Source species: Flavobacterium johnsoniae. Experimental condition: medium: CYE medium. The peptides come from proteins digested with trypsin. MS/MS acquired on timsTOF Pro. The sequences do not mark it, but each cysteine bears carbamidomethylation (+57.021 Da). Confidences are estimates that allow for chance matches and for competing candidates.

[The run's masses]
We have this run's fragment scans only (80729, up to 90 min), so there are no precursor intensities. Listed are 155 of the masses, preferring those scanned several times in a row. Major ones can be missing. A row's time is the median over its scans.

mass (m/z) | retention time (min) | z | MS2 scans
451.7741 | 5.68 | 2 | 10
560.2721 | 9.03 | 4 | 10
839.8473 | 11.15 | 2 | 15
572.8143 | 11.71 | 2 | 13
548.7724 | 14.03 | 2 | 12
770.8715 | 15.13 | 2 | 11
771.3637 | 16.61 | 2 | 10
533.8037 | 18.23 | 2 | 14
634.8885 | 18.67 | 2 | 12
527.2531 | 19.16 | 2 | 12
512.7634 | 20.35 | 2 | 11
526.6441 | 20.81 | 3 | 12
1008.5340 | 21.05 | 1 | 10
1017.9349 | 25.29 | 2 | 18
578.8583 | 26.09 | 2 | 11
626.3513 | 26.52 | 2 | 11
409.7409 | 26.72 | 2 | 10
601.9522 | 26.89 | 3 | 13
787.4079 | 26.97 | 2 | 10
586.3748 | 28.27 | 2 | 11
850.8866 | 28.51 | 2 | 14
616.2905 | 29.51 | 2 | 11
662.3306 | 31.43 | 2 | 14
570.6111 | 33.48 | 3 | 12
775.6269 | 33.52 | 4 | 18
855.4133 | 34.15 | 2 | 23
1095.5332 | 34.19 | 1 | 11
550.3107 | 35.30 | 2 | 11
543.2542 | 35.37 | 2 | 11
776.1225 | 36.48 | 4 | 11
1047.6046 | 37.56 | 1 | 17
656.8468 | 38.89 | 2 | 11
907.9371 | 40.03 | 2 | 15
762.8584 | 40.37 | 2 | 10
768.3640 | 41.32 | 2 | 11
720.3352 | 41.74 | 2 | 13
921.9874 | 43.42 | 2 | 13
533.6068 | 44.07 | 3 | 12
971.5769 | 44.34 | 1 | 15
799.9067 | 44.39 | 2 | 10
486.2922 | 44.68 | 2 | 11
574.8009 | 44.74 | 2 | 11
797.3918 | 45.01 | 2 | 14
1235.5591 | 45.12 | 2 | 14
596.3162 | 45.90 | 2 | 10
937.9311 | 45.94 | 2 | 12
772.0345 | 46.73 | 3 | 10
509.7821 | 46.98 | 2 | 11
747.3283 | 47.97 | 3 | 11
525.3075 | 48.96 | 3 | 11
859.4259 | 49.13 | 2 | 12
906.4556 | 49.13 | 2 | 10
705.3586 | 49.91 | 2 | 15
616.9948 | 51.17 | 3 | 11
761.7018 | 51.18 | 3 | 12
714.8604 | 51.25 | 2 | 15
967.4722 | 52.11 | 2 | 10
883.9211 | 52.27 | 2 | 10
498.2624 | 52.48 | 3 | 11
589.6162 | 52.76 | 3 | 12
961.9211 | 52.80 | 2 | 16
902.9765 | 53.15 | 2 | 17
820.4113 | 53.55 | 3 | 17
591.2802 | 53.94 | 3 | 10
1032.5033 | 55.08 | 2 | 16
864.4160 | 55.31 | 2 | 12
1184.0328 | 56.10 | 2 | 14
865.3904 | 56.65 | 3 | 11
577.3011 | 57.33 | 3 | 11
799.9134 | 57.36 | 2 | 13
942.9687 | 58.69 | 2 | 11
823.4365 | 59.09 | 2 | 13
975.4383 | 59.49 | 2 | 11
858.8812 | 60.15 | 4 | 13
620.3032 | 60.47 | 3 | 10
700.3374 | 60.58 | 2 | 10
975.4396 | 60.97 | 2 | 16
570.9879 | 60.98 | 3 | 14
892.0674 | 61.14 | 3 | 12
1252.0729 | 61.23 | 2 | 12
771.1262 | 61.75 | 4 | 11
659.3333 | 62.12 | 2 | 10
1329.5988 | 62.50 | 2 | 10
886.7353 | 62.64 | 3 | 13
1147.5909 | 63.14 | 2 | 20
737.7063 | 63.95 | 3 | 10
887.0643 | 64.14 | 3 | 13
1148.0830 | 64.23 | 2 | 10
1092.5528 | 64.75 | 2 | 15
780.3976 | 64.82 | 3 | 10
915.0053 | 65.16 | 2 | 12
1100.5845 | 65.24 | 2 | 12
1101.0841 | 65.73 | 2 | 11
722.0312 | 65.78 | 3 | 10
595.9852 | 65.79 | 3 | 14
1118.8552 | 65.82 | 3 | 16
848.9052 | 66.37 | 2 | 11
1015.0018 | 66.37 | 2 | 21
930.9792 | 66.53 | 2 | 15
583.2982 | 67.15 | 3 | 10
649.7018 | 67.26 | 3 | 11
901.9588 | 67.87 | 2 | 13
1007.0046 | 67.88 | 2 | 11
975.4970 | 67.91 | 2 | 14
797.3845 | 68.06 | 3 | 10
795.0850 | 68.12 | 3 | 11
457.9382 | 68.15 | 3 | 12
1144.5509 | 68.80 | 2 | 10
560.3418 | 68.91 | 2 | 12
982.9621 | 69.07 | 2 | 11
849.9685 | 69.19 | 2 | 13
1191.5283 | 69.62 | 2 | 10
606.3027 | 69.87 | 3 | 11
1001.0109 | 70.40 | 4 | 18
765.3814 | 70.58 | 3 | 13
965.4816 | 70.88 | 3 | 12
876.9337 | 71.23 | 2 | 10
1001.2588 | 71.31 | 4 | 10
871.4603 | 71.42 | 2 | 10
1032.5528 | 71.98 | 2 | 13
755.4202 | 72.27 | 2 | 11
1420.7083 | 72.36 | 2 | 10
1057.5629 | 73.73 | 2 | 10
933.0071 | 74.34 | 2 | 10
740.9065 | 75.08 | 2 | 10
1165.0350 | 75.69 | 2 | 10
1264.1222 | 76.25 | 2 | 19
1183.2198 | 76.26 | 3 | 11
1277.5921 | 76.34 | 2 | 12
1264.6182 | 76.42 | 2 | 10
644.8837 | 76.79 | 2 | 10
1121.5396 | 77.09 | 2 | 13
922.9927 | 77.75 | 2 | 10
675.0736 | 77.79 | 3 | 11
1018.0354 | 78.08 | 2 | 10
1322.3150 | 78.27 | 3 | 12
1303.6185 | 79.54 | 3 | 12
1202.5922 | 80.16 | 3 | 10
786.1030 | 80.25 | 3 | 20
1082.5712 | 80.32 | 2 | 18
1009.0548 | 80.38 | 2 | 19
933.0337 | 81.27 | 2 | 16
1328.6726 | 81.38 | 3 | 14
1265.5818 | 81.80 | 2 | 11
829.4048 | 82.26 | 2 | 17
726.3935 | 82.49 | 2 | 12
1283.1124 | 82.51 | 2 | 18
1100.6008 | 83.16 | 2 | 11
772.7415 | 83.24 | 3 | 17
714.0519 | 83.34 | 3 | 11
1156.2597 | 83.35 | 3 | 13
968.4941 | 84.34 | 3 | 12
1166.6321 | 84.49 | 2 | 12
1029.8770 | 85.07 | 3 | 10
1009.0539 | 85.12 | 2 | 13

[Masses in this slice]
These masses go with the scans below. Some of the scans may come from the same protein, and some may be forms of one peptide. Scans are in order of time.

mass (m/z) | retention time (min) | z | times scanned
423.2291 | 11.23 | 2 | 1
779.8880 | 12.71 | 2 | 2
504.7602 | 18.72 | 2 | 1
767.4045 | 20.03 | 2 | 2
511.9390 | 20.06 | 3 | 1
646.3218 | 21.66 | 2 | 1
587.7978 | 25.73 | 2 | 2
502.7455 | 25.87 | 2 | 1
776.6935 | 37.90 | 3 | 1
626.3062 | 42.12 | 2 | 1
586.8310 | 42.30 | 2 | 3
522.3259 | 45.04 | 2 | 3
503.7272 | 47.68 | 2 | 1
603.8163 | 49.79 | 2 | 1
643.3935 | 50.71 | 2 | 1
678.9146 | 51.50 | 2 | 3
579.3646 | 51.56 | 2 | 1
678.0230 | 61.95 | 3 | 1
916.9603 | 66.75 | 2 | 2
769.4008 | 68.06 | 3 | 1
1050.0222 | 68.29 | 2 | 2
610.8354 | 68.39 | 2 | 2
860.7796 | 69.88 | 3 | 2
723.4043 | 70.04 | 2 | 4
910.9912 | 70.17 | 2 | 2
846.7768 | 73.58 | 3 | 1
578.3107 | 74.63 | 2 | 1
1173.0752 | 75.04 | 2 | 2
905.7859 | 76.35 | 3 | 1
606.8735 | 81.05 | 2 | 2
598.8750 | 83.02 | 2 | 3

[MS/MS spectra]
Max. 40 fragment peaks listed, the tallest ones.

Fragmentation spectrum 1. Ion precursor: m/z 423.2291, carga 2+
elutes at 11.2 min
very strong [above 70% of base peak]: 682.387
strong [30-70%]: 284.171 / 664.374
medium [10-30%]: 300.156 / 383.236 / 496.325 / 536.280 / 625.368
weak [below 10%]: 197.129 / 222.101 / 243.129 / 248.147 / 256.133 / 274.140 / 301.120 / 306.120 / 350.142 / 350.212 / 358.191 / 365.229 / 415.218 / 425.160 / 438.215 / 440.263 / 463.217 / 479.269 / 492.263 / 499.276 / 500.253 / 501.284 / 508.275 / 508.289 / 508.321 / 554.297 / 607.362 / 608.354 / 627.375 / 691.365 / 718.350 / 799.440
What each peak is: y2 (284.171); GEL internal (300.156); y3-18 (365.229); y3 (383.236); b4 (463.217); y4 (496.325); y5-18 (607.362); y5 (625.368); y6-18 (664.374); y6 (682.387)
Top candidate: YGELVHK (99%)
Source protein: Succinate dehydrogenase / fumarate reductase cytochrome b subunit (SAMN05444388_109142, A0A1M5S6T2)

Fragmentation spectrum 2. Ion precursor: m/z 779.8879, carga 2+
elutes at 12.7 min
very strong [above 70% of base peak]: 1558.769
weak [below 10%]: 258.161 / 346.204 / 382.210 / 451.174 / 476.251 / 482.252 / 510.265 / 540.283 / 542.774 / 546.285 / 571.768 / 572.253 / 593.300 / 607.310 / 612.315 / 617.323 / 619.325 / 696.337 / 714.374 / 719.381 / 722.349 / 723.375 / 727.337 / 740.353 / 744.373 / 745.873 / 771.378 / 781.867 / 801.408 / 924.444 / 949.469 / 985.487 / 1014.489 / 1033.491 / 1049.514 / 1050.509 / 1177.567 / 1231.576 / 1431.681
What each peak is: y3 (346.204); b5 (382.210); b6 (510.265); y5 (546.285); b7-18 (593.300); y6 (617.323); b8-18 (722.349); b8 (740.353); y15^2 (744.373); p-17^2 (771.378); y8-18 (801.408); b10-18 (924.444); y10 (1049.514); y10 13C (1050.509); y11 (1177.567); y12-17 (1231.576); p (1558.769)
Top candidate: APAAAQTETTAAEAQK (90%)
Source protein: DUF4369 domain-containing protein (SAMN05444388_103247, A0A1M5KXE3)

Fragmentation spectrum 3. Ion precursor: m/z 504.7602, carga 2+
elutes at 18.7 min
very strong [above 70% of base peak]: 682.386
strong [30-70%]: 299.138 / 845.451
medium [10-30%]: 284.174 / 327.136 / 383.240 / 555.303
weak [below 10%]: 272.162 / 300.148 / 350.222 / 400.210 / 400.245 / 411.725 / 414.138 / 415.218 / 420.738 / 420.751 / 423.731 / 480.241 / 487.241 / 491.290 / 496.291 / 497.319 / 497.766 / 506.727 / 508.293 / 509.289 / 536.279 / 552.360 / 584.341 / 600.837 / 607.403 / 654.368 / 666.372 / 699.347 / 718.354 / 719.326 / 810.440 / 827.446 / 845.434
Compared with scan 1, this peptide measures about 163.06 Da heavier. Shared peaks include that scan's y2, y3 and y6.
What each peak is: y2 (284.174); a2 (299.138); b2 (327.136); y3 (383.240); y6 (682.386); y7-18 (827.446); y7 (845.451)
Top candidate: YYGELVHK (98%)
Source protein: Succinate dehydrogenase / fumarate reductase cytochrome b subunit (SAMN05444388_109142, A0A1M5S6T2)

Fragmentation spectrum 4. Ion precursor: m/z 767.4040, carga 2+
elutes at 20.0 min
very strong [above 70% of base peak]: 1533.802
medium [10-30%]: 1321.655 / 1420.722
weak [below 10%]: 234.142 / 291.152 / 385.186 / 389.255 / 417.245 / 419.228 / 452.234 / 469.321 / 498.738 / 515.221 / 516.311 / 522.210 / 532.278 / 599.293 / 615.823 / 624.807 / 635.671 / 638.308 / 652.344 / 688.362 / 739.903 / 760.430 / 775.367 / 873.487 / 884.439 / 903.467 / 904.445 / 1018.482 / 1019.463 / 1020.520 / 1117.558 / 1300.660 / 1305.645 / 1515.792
What each peak is: y2 (234.142); a4 (389.255); b4 (417.245); y4 (419.228); y8^2 (452.234); b5 (516.311); y7 (775.367); b8 (873.487); y8 (903.467); y9 (1018.482); y10 (1117.558); b12 (1300.660); y12 (1321.655); y13 (1420.722); p (1533.802)
Top candidate: IVGFVDKNNQNASK (99%)
Source protein: Polysaccharide biosynthesis protein CapD (Fjoh_0328, A5FN62)

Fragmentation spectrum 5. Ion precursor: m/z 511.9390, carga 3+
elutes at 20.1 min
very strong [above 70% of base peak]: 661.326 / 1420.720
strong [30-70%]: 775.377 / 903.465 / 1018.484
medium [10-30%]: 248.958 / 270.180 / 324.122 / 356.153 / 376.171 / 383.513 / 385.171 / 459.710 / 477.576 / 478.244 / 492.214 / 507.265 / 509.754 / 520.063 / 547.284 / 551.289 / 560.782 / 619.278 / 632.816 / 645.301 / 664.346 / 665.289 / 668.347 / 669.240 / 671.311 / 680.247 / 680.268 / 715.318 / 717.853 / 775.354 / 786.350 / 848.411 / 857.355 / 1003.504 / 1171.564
Same neutral mass as scan 4, at another charge and at about the same time. Recurring here: scan 4's y7, y8, y9 and y13.
What each peak is: b3 (270.180); y9^2 (509.754); y5 (547.284); y11^2 (632.816); y6 (661.326); y7 (775.377); y8 (903.465); y9 (1018.484); y13 (1420.720)
Top candidate: IVGFVDKNNQNASK (99%)
Source protein: Polysaccharide biosynthesis protein CapD (Fjoh_0328, A5FN62)

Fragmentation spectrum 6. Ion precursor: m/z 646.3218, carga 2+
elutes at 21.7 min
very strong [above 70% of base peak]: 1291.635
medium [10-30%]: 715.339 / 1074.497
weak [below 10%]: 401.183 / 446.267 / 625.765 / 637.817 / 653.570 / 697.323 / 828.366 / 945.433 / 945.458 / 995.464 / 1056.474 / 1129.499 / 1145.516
What each peak is: b3 (401.183); y4 (446.267); p-17^2 (637.817); b6-18 (697.323); b6 (715.339); b7-18 (828.366); b8 (945.458); b9-18 (1056.474); b9 (1074.497); b10 (1145.516)
Top candidate: RDENLSMVEAK (99%)
Source protein: DUF4369 domain-containing protein (SAMN05444388_103247, A0A1M5KXE3)

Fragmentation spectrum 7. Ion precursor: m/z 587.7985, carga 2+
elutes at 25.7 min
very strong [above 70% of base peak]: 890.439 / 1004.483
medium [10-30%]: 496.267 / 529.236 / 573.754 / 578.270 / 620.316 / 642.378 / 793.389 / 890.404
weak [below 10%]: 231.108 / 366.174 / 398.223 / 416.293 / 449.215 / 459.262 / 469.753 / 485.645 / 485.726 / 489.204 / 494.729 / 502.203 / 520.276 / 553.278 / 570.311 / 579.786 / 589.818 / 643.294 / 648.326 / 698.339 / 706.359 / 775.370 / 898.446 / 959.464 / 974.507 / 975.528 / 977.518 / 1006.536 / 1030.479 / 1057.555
What each peak is: y7 (706.359); y8-18 (775.370); y8 (793.389); y9 (890.439); y10 (1004.483)
Top candidate: AVNPSNVMGASK (90%)
Source protein: Polysaccharide biosynthesis protein CapD (Fjoh_0328, A5FN62)

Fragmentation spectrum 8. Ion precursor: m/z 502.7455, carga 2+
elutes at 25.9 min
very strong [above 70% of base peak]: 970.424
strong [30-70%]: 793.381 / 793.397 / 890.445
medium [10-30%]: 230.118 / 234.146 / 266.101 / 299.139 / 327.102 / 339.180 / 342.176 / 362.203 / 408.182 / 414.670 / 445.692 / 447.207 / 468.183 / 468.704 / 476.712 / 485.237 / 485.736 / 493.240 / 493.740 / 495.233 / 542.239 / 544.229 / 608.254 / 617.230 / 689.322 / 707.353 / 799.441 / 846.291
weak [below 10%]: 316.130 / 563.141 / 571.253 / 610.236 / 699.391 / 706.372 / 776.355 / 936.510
What each peak is: y2 (234.146); b3 (299.139); y4 (362.203); y5 (493.240); p-18^2 (493.740); y7-17 (689.322); y8-17 (776.355); y8 (793.381); y9 (890.445)
Top candidate: NPSNVMGASK (99%)
Source protein: Polysaccharide biosynthesis protein CapD (Fjoh_0328, A5FN62)

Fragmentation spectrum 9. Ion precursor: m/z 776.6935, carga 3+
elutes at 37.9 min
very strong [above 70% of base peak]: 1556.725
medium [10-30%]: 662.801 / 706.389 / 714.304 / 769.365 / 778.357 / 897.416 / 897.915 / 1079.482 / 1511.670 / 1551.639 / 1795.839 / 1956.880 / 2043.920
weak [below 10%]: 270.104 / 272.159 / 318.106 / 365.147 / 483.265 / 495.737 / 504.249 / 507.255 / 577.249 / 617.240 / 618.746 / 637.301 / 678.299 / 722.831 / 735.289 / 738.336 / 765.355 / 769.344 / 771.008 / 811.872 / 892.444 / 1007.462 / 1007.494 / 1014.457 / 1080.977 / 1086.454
What each peak is: NSY internal (365.147); y9-17^2 (495.737); y9^2 (504.249); y6 (706.389); p-17^3 (771.008); y8 (892.444); y17^2 (897.416); y17^2 13C (897.915); y9 (1007.494); y20^2 (1079.482); y18 (1956.880); y19 (2043.920)
Top candidate: VANSYTADDVDAVDADGNPYKK (90%)
Source protein: TonB-linked outer membrane protein, SusC/RagA family (SAMN05444388_11443, A0A1M5ULE6)

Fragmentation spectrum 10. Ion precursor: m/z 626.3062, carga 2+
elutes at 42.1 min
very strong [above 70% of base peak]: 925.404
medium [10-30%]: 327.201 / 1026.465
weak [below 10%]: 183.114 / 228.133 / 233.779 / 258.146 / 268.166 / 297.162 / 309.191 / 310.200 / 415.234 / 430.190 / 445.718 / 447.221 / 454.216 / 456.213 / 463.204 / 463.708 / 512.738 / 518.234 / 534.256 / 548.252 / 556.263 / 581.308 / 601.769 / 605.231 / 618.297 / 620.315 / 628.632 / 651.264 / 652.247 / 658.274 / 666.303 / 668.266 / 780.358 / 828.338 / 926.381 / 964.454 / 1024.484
What each peak is: b2 (228.133); y2-17 (258.146); b3-18 (309.191); b3 (327.201); y4-17 (430.190); y4 (447.221); y8^2 (463.204); y8^2 13C (463.708); y9^2 (512.738); y5 (534.256); y8 (925.404); y9 (1024.484)
Top candidate: NIVPYMSGDQK (90%)
Source protein: Peptidase M1 membrane alanine aminopeptidase domain-containing protein (SAMN05444388_101130, A0A1M5FVS1)

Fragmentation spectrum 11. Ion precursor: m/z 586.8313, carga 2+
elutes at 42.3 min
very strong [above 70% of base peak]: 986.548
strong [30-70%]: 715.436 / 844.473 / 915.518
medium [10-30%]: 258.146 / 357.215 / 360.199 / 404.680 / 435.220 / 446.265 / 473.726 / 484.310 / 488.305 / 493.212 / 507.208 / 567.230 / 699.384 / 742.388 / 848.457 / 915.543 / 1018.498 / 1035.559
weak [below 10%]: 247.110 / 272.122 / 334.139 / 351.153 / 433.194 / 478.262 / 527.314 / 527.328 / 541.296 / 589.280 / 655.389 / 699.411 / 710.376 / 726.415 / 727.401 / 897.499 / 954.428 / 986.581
What each peak is: b3 (258.146); y4 (446.265); y7 (715.436); b8 (727.401); y8 (844.473); y9-18 (897.499); y9 (915.518); y10 (986.548)
Top candidate: SVAAEGVIIADK (90%)
Source protein: Polysaccharide biosynthesis protein CapD (Fjoh_0328, A5FN62)

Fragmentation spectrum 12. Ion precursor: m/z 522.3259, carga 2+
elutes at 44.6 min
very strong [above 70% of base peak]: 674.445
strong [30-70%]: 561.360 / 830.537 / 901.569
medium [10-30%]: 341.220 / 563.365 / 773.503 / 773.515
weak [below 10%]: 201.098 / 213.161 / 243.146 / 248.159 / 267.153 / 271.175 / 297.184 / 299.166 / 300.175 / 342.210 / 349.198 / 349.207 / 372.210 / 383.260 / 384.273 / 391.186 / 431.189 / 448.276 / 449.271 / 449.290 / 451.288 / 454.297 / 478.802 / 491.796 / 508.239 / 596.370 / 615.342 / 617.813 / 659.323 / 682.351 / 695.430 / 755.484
What each peak is: VI internal (213.161); y2 (248.159); AGVI internal (341.220); y3 (349.207); y4 (448.276); y9^2 (451.288); y5 (561.360); b7 (596.370); y6 (674.445); y7 (773.515); y8 (830.537); y9 (901.569)
Top candidate: AAAGVIIVTTK (90%)
Source protein: TonB-linked outer membrane protein, SusC/RagA family (SAMN05444388_101374, A0A1M5GE35)

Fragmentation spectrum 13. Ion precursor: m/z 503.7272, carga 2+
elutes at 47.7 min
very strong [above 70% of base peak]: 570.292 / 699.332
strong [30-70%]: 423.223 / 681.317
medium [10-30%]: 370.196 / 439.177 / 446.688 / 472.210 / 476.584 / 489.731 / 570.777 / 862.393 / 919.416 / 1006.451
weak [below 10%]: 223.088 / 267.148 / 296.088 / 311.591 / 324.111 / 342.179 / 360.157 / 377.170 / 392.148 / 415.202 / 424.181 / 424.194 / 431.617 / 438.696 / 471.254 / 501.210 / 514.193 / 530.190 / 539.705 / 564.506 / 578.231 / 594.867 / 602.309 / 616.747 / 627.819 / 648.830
What each peak is: y3 (423.223); y4 (570.292); y5-18 (681.317); y5 (699.332); y6 (862.393); y7 (919.416); p (1006.451)
Top candidate: SGYEFFEK (99%)
Source protein: Peptidase M1 membrane alanine aminopeptidase domain-containing protein (SAMN05444388_101130, A0A1M5FVS1)

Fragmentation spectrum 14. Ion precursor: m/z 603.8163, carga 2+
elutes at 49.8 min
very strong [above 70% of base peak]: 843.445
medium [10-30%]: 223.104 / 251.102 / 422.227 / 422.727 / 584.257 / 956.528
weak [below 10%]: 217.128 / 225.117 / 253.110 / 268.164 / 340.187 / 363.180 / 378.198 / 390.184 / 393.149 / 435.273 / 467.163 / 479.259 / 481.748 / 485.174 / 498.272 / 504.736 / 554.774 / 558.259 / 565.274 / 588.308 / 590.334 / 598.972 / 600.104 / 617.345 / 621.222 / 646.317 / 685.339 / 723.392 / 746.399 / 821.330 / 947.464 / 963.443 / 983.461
What each peak is: a2 (223.104); b2 (251.102); y6-17^2 (363.180); y7^2 (422.227); y7^2 13C (422.727); y5-17 (588.308); y7 (843.445); y8 (956.528)
Top candidate: SYITHDMIVK (35%)
Source protein: Sugar hydrolase (BKM63_18905, A0A1J7C5G6), if the peptide is right

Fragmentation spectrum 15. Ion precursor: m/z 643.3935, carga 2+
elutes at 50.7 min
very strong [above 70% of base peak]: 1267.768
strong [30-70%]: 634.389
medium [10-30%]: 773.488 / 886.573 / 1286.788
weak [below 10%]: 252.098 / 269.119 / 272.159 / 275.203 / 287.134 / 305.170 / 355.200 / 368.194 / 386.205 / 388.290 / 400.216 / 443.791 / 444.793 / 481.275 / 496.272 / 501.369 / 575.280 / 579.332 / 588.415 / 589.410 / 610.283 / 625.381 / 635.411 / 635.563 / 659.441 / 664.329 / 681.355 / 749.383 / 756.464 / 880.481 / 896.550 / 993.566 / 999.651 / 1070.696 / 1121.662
What each peak is: SAL internal (272.159); y2 (275.203); b3 (287.134); LNAS internal (386.205); y3 (388.290); b4 (400.216); y8^2 (443.791); b5-17 (496.272); y4 (501.369); y5 (588.415); p-18^2 (634.389); y6 (659.441); b7-17 (681.355); y7-17 (756.464); y7 (773.488); b9-18 (880.481); y8 (886.573); b10-18 (993.566); y9 (999.651); y10 (1070.696); b11-18 (1121.662)
Top candidate: QSALLNASILKK (99%)
Source protein: Succinate dehydrogenase / fumarate reductase cytochrome b subunit (SAMN05444388_109142, A0A1M5S6T2)

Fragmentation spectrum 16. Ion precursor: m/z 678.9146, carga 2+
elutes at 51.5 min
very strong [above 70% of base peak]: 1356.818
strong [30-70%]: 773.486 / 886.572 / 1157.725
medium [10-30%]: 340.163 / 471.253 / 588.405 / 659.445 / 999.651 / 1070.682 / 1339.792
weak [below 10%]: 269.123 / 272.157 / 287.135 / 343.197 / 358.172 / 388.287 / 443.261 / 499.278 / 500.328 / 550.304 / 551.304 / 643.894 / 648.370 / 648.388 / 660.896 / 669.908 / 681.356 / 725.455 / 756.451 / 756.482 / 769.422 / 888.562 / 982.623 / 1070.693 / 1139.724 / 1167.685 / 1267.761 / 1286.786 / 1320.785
Compared with scan 15, the neutral mass is about 71.04 Da heavier. Recurring here: that scan's y3, y5, y6, y7, y8, y9 and y10. Moved by the same mass: scan 15's b3 to 358.172 (b4 here), b4 to 471.253 (b5 here).
What each peak is: b3-18 (269.123); b3 (287.135); b4-18 (340.163); b4 (358.172); y3 (388.287); a5 (443.261); b5 (471.253); y9^2 (500.328); y5 (588.405); y6 (659.445); p-18^2 (669.908); b7-17 (681.356); y7-17 (756.451); b8 (769.422); y7 (773.486); y8 (886.572); y9-17 (982.623); y9 (999.651); y10 (1070.693); y11-18 (1139.724); y11 (1157.725); y12-18 (1267.761); p (1356.818)
Top candidate: AQSALLNASILKK (99%)
Source protein: Succinate dehydrogenase / fumarate reductase cytochrome b subunit (SAMN05444388_109142, A0A1M5S6T2)

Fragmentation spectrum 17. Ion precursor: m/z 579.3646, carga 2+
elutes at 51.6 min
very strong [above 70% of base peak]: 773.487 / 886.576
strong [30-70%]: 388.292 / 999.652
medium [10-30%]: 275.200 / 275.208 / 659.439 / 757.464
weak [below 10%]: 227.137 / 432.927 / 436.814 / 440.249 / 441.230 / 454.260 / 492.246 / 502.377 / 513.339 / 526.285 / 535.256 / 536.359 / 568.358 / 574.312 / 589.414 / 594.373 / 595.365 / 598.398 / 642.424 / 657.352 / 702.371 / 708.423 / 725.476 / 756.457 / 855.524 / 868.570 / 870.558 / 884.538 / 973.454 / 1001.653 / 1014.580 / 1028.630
Relative to scan 15, the neutral mass is about 128.06 Da lighter. The peaks in common include scan 15's y2, y3, y6, y7, y8 and y9.
What each peak is: y2 (275.208); y3 (388.292); y6-17 (642.424); b7 (657.352); y6 (659.439); y7-17 (756.457); y7 (773.487); y8-18 (868.570); y8 (886.576); y9 (999.652)
Top candidate: SALLNASILKK (99%)
Source protein: Succinate dehydrogenase / fumarate reductase cytochrome b subunit (SAMN05444388_109142, A0A1M5S6T2)

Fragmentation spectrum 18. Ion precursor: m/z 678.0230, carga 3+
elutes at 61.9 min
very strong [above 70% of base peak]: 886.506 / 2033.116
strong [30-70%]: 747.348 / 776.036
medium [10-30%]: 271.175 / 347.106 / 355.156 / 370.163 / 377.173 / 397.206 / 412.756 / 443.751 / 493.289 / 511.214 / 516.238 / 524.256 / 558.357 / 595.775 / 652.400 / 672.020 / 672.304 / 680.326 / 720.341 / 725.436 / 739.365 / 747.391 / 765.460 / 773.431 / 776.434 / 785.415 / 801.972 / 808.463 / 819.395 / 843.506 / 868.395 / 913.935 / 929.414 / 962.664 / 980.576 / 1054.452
What each peak is: b8^2 (443.751); b9^2 (493.289); y10^2 (524.256); p-18^3 (672.020); y7 (747.348); b7 (773.431); b8 (886.506); y9-17 (929.414)
Top candidate: SFDKPVVIVTQAEAEAAEK (60%)
Source protein: Peptidase M1 membrane alanine aminopeptidase domain-containing protein (SAMN05444388_101130, A0A1M5FVS1), if the peptide is right

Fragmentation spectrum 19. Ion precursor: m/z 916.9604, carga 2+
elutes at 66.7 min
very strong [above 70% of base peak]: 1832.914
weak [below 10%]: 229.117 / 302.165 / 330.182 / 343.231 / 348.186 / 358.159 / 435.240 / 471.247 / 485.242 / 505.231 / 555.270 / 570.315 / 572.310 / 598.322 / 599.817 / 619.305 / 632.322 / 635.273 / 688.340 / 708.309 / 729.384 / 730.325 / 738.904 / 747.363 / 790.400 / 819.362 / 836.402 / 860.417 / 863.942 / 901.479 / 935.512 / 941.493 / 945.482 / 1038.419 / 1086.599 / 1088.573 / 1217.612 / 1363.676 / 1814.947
What each peak is: b2 (229.117); y3-18 (330.182); y3 (348.186); b3 (358.159); b4 (471.247); y4 (485.242); DELF internal (505.231); y5 (598.322); y13-18^2 (729.384); b6 (747.363); y15^2 (860.417); y8 (901.479); p (1832.914)
Top candidate: IDELFEGQFGVIHSNK (99%)
Source protein: ATP-dependent RNA helicase RhlE (SAMN05444388_105196, A0A1M5P2R2)

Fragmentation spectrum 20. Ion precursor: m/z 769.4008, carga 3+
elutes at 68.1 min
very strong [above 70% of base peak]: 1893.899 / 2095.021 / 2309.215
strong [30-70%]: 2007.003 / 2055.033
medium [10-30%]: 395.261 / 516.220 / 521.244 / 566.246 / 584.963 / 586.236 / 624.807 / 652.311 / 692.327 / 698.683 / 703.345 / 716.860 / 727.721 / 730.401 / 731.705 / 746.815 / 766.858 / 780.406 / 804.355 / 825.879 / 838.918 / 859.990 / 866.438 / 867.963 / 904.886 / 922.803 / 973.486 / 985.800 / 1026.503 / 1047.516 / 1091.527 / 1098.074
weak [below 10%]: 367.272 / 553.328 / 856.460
What each peak is: b4-18 (395.261); y19^3 (698.683); y20^3 (731.705); y14^2 (780.406); y9 (973.486); y19^2 (1047.516); y17 (1893.899); y18 (2007.003)
Top candidate: IVSLYGNMVDIKDENGNVIGR (80%)
Source protein: TonB-linked outer membrane protein, SusC/RagA family (SAMN05444388_11443, A0A1M5ULE6), if the peptide is right

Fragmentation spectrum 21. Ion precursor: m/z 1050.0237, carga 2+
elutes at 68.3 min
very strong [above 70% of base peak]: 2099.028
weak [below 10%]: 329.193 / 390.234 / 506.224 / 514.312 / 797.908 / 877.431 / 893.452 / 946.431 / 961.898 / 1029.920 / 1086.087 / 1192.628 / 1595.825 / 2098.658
What each peak is: y3 (329.193); b4 (506.224); y9 (893.452); b8 (946.431); p (2099.028)
Top candidate: DYNIPTQNFLGHADIAPGR (60%)
Source protein: N-acetylmuramoyl-L-alanine amidase (SAMN05444388_102522, A0A1M5JGJ9), if the peptide is right

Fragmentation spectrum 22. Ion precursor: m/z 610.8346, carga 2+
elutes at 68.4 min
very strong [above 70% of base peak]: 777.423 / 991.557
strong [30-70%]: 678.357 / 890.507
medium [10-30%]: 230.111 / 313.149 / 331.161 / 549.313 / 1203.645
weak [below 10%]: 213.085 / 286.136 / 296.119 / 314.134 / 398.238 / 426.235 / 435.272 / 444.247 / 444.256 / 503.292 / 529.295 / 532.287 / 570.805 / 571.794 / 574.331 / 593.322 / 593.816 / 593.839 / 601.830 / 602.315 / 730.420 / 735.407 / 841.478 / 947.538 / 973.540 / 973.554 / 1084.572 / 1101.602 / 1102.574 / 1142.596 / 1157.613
What each peak is: b2-17 (213.085); b2 (230.111); b3-18 (313.149); b3-17 (314.134); b3 (331.161); b4-18 (426.235); b4 (444.247); y5 (593.322); p-18^2 (601.830); p-17^2 (602.315); y7 (777.423); y8 (890.507); y9-18 (973.554); y9 (991.557); y10-18 (1101.602); y10-17 (1102.574)
Top candidate: TQTLALLAMMK (40%)

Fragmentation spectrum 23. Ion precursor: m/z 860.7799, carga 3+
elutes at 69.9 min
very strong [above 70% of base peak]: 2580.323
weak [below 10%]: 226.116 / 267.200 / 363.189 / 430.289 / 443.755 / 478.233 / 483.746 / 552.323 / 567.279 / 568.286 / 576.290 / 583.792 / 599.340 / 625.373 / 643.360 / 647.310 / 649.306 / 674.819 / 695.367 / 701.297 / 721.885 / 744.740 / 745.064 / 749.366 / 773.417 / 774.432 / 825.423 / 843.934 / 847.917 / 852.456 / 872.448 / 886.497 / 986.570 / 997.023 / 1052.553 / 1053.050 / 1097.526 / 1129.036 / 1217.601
What each peak is: y3 (363.189); b8^2 (443.755); b4 (478.233); y9^2 (483.746); y5 (567.279); y11^2 (583.792); b11-17^2 (599.340); b12^2 (643.360); y13-18^2 (674.819); y6 (695.367); b7 (773.417); y16^2 (847.917); b8 (886.497); b23^2 (1217.601); p (2580.323)
Top candidate: SFDKPVVIVTQAEAEAAEKGFSEK (90%)
Source protein: Peptidase M1 membrane alanine aminopeptidase domain-containing protein (SAMN05444388_101130, A0A1M5FVS1)

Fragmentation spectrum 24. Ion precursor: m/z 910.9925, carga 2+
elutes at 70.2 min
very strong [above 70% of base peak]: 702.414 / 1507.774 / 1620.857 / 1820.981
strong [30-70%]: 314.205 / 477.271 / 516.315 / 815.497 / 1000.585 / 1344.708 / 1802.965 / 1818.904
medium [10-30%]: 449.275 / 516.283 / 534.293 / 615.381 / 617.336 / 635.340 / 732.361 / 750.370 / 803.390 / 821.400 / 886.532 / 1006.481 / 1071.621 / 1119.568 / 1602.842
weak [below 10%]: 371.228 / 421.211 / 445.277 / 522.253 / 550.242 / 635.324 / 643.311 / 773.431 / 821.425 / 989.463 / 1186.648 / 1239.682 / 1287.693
What each peak is: b3 (314.205); AISV internal (371.228); y4 (445.277); a4 (449.275); b4 (477.271); b5-18 (516.283); y5 (516.315); b5 (534.293); y6 (615.381); b6-18 (617.336); b6 (635.340); y7 (702.414); b7-18 (732.361); b7 (750.370); b8-18 (803.390); y8 (815.497); b8 (821.400); y9 (886.532); b10-17 (989.463); y10 (1000.585); b10 (1006.481); y11 (1071.621); b11 (1119.568); y12 (1186.648); y13 (1287.693); y14 (1344.708); y15 (1507.774); y16-18 (1602.842); y16 (1620.857); p (1820.981)
Top candidate: TVIYGTDANAISVANALK (99%)
Source protein: Polysaccharide biosynthesis protein CapD (Fjoh_0328, A5FN62)

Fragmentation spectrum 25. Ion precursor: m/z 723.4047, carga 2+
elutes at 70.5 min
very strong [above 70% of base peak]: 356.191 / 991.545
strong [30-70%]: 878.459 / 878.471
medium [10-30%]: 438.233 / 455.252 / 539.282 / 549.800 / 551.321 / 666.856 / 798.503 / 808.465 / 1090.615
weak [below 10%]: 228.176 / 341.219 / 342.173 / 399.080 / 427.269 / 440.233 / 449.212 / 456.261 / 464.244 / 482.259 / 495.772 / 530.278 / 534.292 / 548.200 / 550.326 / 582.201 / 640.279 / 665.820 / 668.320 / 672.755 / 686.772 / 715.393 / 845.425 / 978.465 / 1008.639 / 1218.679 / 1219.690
What each peak is: QVL internal (341.219); b3 (356.191); b4-17 (438.233); y4-18 (464.244); y4 (482.259); y5 (539.282); b5-18 (550.326); b5-17 (551.321); y12^2 (666.856); y6 (668.320); y8 (878.459); y9 (991.545); y10 (1090.615); y11 (1218.679); y11 13C (1219.690)
Top candidate: INQVLPLEGFSTK (99%)
Source protein: Peptidase M1 membrane alanine aminopeptidase domain-containing protein (SAMN05444388_101130, A0A1M5FVS1)

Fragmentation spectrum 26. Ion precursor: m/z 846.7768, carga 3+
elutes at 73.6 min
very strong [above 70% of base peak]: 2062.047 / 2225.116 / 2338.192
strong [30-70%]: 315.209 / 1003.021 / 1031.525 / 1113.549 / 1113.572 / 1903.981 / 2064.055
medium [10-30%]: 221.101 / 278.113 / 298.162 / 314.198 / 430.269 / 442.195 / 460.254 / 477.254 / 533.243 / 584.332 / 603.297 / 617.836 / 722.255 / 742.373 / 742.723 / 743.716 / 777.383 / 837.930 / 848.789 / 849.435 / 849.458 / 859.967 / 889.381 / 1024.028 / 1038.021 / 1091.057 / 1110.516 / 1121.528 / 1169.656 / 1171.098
Relative to scan 24, the neutral mass is about 717.34 Da heavier. Moved by the same mass: that scan's y12 to 1903.981 (y18 here), y14 to 2062.047 (y20 here), y15 to 2225.116 (y21 here), y16 to 2338.192 (y22 here).
What each peak is: y4 (460.254); y21^3 (742.373); y19^2 (1003.021); y20^2 (1031.525); y18 (1903.981); y20 (2062.047); y21 (2225.116); y22 (2338.192)
Top candidate: TVIYGTDANAISVANALKFETPSR (90%)
Source protein: Polysaccharide biosynthesis protein CapD (Fjoh_0328, A5FN62)

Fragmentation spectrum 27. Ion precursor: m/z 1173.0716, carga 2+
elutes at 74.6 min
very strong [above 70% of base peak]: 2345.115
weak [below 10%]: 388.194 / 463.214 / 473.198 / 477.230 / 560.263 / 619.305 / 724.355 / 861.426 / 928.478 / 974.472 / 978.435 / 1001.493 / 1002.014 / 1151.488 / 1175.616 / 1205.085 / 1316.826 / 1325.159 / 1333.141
What each peak is: b4-18 (473.198); y5-17 (560.263); b5 (619.305); y6 (724.355); y17^2 (1001.493); p (2345.115)
Top candidate: VEDFKPLADYVDQTFTAEEK (60%)
Source protein: Peptidase M1 membrane alanine aminopeptidase domain-containing protein (SAMN05444388_101130, A0A1M5FVS1), if the peptide is right

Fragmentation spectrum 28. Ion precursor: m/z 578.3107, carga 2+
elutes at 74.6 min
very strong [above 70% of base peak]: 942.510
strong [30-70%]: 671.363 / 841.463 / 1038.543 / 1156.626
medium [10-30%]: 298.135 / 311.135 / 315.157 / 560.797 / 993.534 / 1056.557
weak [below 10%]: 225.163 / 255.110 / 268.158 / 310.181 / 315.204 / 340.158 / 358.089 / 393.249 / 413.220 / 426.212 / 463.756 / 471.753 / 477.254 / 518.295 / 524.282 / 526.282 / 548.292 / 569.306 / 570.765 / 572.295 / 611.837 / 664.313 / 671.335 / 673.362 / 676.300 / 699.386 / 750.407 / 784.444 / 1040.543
What each peak is: b3-17 (298.135); y3 (393.249); y8^2 (471.753); y4 (524.282); p-18^2 (569.306); y5 (671.363); y6 (784.444); y7 (841.463); y8 (942.510); y9-18 (1038.543); y9 (1056.557)
Top candidate: VNTGIFMFVK (90%)
Source protein: Uncharacterized protein (SAMN05444388_10270, A0A1M5IF02)

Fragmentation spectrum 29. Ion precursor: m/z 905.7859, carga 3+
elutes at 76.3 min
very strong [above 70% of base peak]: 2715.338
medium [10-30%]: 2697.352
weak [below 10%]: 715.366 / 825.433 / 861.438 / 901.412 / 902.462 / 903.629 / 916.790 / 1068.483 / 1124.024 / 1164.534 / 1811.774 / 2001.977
What each peak is: b7 (861.438); y9 (1068.483); y20-17^2 (1164.534); y17 (2001.977); p (2715.338)
Top candidate: ELKVEDFKPLADYVDQTFTAEEK (60%)
Source protein: Peptidase M1 membrane alanine aminopeptidase domain-containing protein (SAMN05444388_101130, A0A1M5FVS1), if the peptide is right

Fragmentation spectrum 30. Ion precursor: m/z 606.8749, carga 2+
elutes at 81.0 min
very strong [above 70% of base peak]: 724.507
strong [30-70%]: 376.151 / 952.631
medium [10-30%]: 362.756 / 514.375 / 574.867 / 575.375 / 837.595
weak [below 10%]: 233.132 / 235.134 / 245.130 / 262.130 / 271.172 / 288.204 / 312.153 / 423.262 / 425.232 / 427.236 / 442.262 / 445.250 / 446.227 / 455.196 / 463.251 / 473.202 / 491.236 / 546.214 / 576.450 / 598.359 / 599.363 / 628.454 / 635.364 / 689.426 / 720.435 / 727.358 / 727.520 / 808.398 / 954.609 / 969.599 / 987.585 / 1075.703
What each peak is: a2 (233.132); y2-17 (271.172); y2 (288.204); y6^2 (362.756); b3 (376.151); y4 (514.375); p-17^2 (598.359); y6 (724.507); y7 (837.595); y8 (952.631)
Top candidate: M(ox)LDLPILILR (99%)
Source protein: Polysaccharide biosynthesis protein CapD (Fjoh_0328, A5FN62)

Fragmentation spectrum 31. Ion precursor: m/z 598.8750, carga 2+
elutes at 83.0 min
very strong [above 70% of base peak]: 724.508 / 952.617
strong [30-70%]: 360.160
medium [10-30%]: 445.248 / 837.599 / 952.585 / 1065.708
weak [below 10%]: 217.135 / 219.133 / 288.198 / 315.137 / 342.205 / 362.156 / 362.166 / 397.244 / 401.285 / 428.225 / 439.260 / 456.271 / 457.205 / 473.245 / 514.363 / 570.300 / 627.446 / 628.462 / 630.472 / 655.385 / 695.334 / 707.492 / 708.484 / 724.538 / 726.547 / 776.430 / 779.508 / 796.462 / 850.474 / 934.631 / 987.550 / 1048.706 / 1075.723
Relative to scan 30, the neutral mass is about 16.00 Da lighter. The peaks in common include scan 30's y2, y4, y6, y7 and y8. Moved by the same mass: scan 30's b3 to 360.160.
What each peak is: a2 (217.135); y2 (288.198); LDL internal (342.205); b3 (360.160); y3 (401.285); a4 (445.248); b4 (473.245); y4 (514.363); b5 (570.300); y5 (627.446); y6-17 (707.492); y6 (724.508); b7 (796.462); y7 (837.599); y8 (952.617); y9 (1065.708)
Top candidate: MLDLPILILR (99%)
Source protein: Polysaccharide biosynthesis protein CapD (Fjoh_0328, A5FN62)

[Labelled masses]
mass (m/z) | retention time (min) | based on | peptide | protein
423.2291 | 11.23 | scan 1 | YGELVHK | Succinate dehydrogenase / fumarate reductase cytochrome b subunit (A0A1M5S6T2)
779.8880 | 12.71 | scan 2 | APAAAQTETTAAEAQK | DUF4369 domain-containing protein (A0A1M5KXE3)
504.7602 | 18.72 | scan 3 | YYGELVHK | Succinate dehydrogenase / fumarate reductase cytochrome b subunit (A0A1M5S6T2)
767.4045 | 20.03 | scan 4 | IVGFVDKNNQNASK | Polysaccharide biosynthesis protein CapD (A5FN62)
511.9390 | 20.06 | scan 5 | IVGFVDKNNQNASK | Polysaccharide biosynthesis protein CapD (A5FN62)
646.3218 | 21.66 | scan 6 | RDENLSMVEAK | DUF4369 domain-containing protein (A0A1M5KXE3)
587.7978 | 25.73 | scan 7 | AVNPSNVMGASK | Polysaccharide biosynthesis protein CapD (A5FN62)
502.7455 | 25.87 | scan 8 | NPSNVMGASK | Polysaccharide biosynthesis protein CapD (A5FN62)
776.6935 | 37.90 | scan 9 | VANSYTADDVDAVDADGNPYKK | TonB-linked outer membrane protein, SusC/RagA family (A0A1M5ULE6)
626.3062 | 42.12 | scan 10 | NIVPYMSGDQK | Peptidase M1 membrane alanine aminopeptidase domain-containing protein (A0A1M5FVS1)
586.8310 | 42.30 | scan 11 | SVAAEGVIIADK | Polysaccharide biosynthesis protein CapD (A5FN62)
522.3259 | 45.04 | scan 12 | AAAGVIIVTTK | TonB-linked outer membrane protein, SusC/RagA family (A0A1M5GE35)
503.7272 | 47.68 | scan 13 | SGYEFFEK | Peptidase M1 membrane alanine aminopeptidase domain-containing protein (A0A1M5FVS1)
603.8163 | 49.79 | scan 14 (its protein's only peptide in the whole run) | SYITHDMIVK (only a guess) | Sugar hydrolase (A0A1J7C5G6), if the peptide is right (rests on one peptide)
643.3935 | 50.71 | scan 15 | QSALLNASILKK | Succinate dehydrogenase / fumarate reductase cytochrome b subunit (A0A1M5S6T2)
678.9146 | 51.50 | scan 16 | AQSALLNASILKK | Succinate dehydrogenase / fumarate reductase cytochrome b subunit (A0A1M5S6T2)
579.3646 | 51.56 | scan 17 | SALLNASILKK | Succinate dehydrogenase / fumarate reductase cytochrome b subunit (A0A1M5S6T2)
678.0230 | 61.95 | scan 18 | SFDKPVVIVTQAEAEAAEK (uncertain) | Peptidase M1 membrane alanine aminopeptidase domain-containing protein (A0A1M5FVS1), if the peptide is right
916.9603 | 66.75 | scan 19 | IDELFEGQFGVIHSNK | ATP-dependent RNA helicase RhlE (A0A1M5P2R2)
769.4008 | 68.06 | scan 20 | IVSLYGNMVDIKDENGNVIGR (uncertain) | TonB-linked outer membrane protein, SusC/RagA family (A0A1M5ULE6), if the peptide is right
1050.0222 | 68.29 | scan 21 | DYNIPTQNFLGHADIAPGR (uncertain) | N-acetylmuramoyl-L-alanine amidase (A0A1M5JGJ9), if the peptide is right
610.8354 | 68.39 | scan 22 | TQTLALLAMMK (only a guess) | -
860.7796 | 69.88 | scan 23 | SFDKPVVIVTQAEAEAAEKGFSEK | Peptidase M1 membrane alanine aminopeptidase domain-containing protein (A0A1M5FVS1)
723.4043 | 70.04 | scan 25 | INQVLPLEGFSTK | Peptidase M1 membrane alanine aminopeptidase domain-containing protein (A0A1M5FVS1)
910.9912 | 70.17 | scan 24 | TVIYGTDANAISVANALK | Polysaccharide biosynthesis protein CapD (A5FN62)
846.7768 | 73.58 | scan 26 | TVIYGTDANAISVANALKFETPSR | Polysaccharide biosynthesis protein CapD (A5FN62)
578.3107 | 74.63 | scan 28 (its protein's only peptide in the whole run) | VNTGIFMFVK | Uncharacterized protein (A0A1M5IF02) (rests on one peptide)
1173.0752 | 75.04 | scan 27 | VEDFKPLADYVDQTFTAEEK (uncertain) | Peptidase M1 membrane alanine aminopeptidase domain-containing protein (A0A1M5FVS1), if the peptide is right
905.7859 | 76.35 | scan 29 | ELKVEDFKPLADYVDQTFTAEEK (uncertain) | Peptidase M1 membrane alanine aminopeptidase domain-containing protein (A0A1M5FVS1), if the peptide is right
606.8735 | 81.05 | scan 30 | M(ox)LDLPILILR | Polysaccharide biosynthesis protein CapD (A5FN62)
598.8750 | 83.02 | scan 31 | MLDLPILILR | Polysaccharide biosynthesis protein CapD (A5FN62)

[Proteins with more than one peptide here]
- Scans 1, 3, 15, 16 and 17: 5 peptides of Succinate dehydrogenase / fumarate reductase cytochrome b subunit (SAMN05444388_109142, A0A1M5S6T2). These scans cover residues 2-14 and 146-153 of its 221 residues.
- Scans 2 and 6: 2 peptides of DUF4369 domain-containing protein (SAMN05444388_103247, A0A1M5KXE3). These scans cover residues 136-146 and 239-254 of its 254 residues.
- Scans 4, 5, 7, 8, 11, 24, 26, 30 and 31: 7 peptides of Polysaccharide biosynthesis protein CapD (Fjoh_0328, A5FN62). These scans cover residues 132-155, 158-171, 173-182, 191-202 and 398-409 of its 613 residues.
- Scans 10, 13, 23 and 25: 4 peptides of Peptidase M1 membrane alanine aminopeptidase domain-containing protein (SAMN05444388_101130, A0A1M5FVS1). These scans cover residues 120-132, 198-205, 286-309 and 478-488 of its 745 residues. Scans 18, 27 and 29 may belong here too.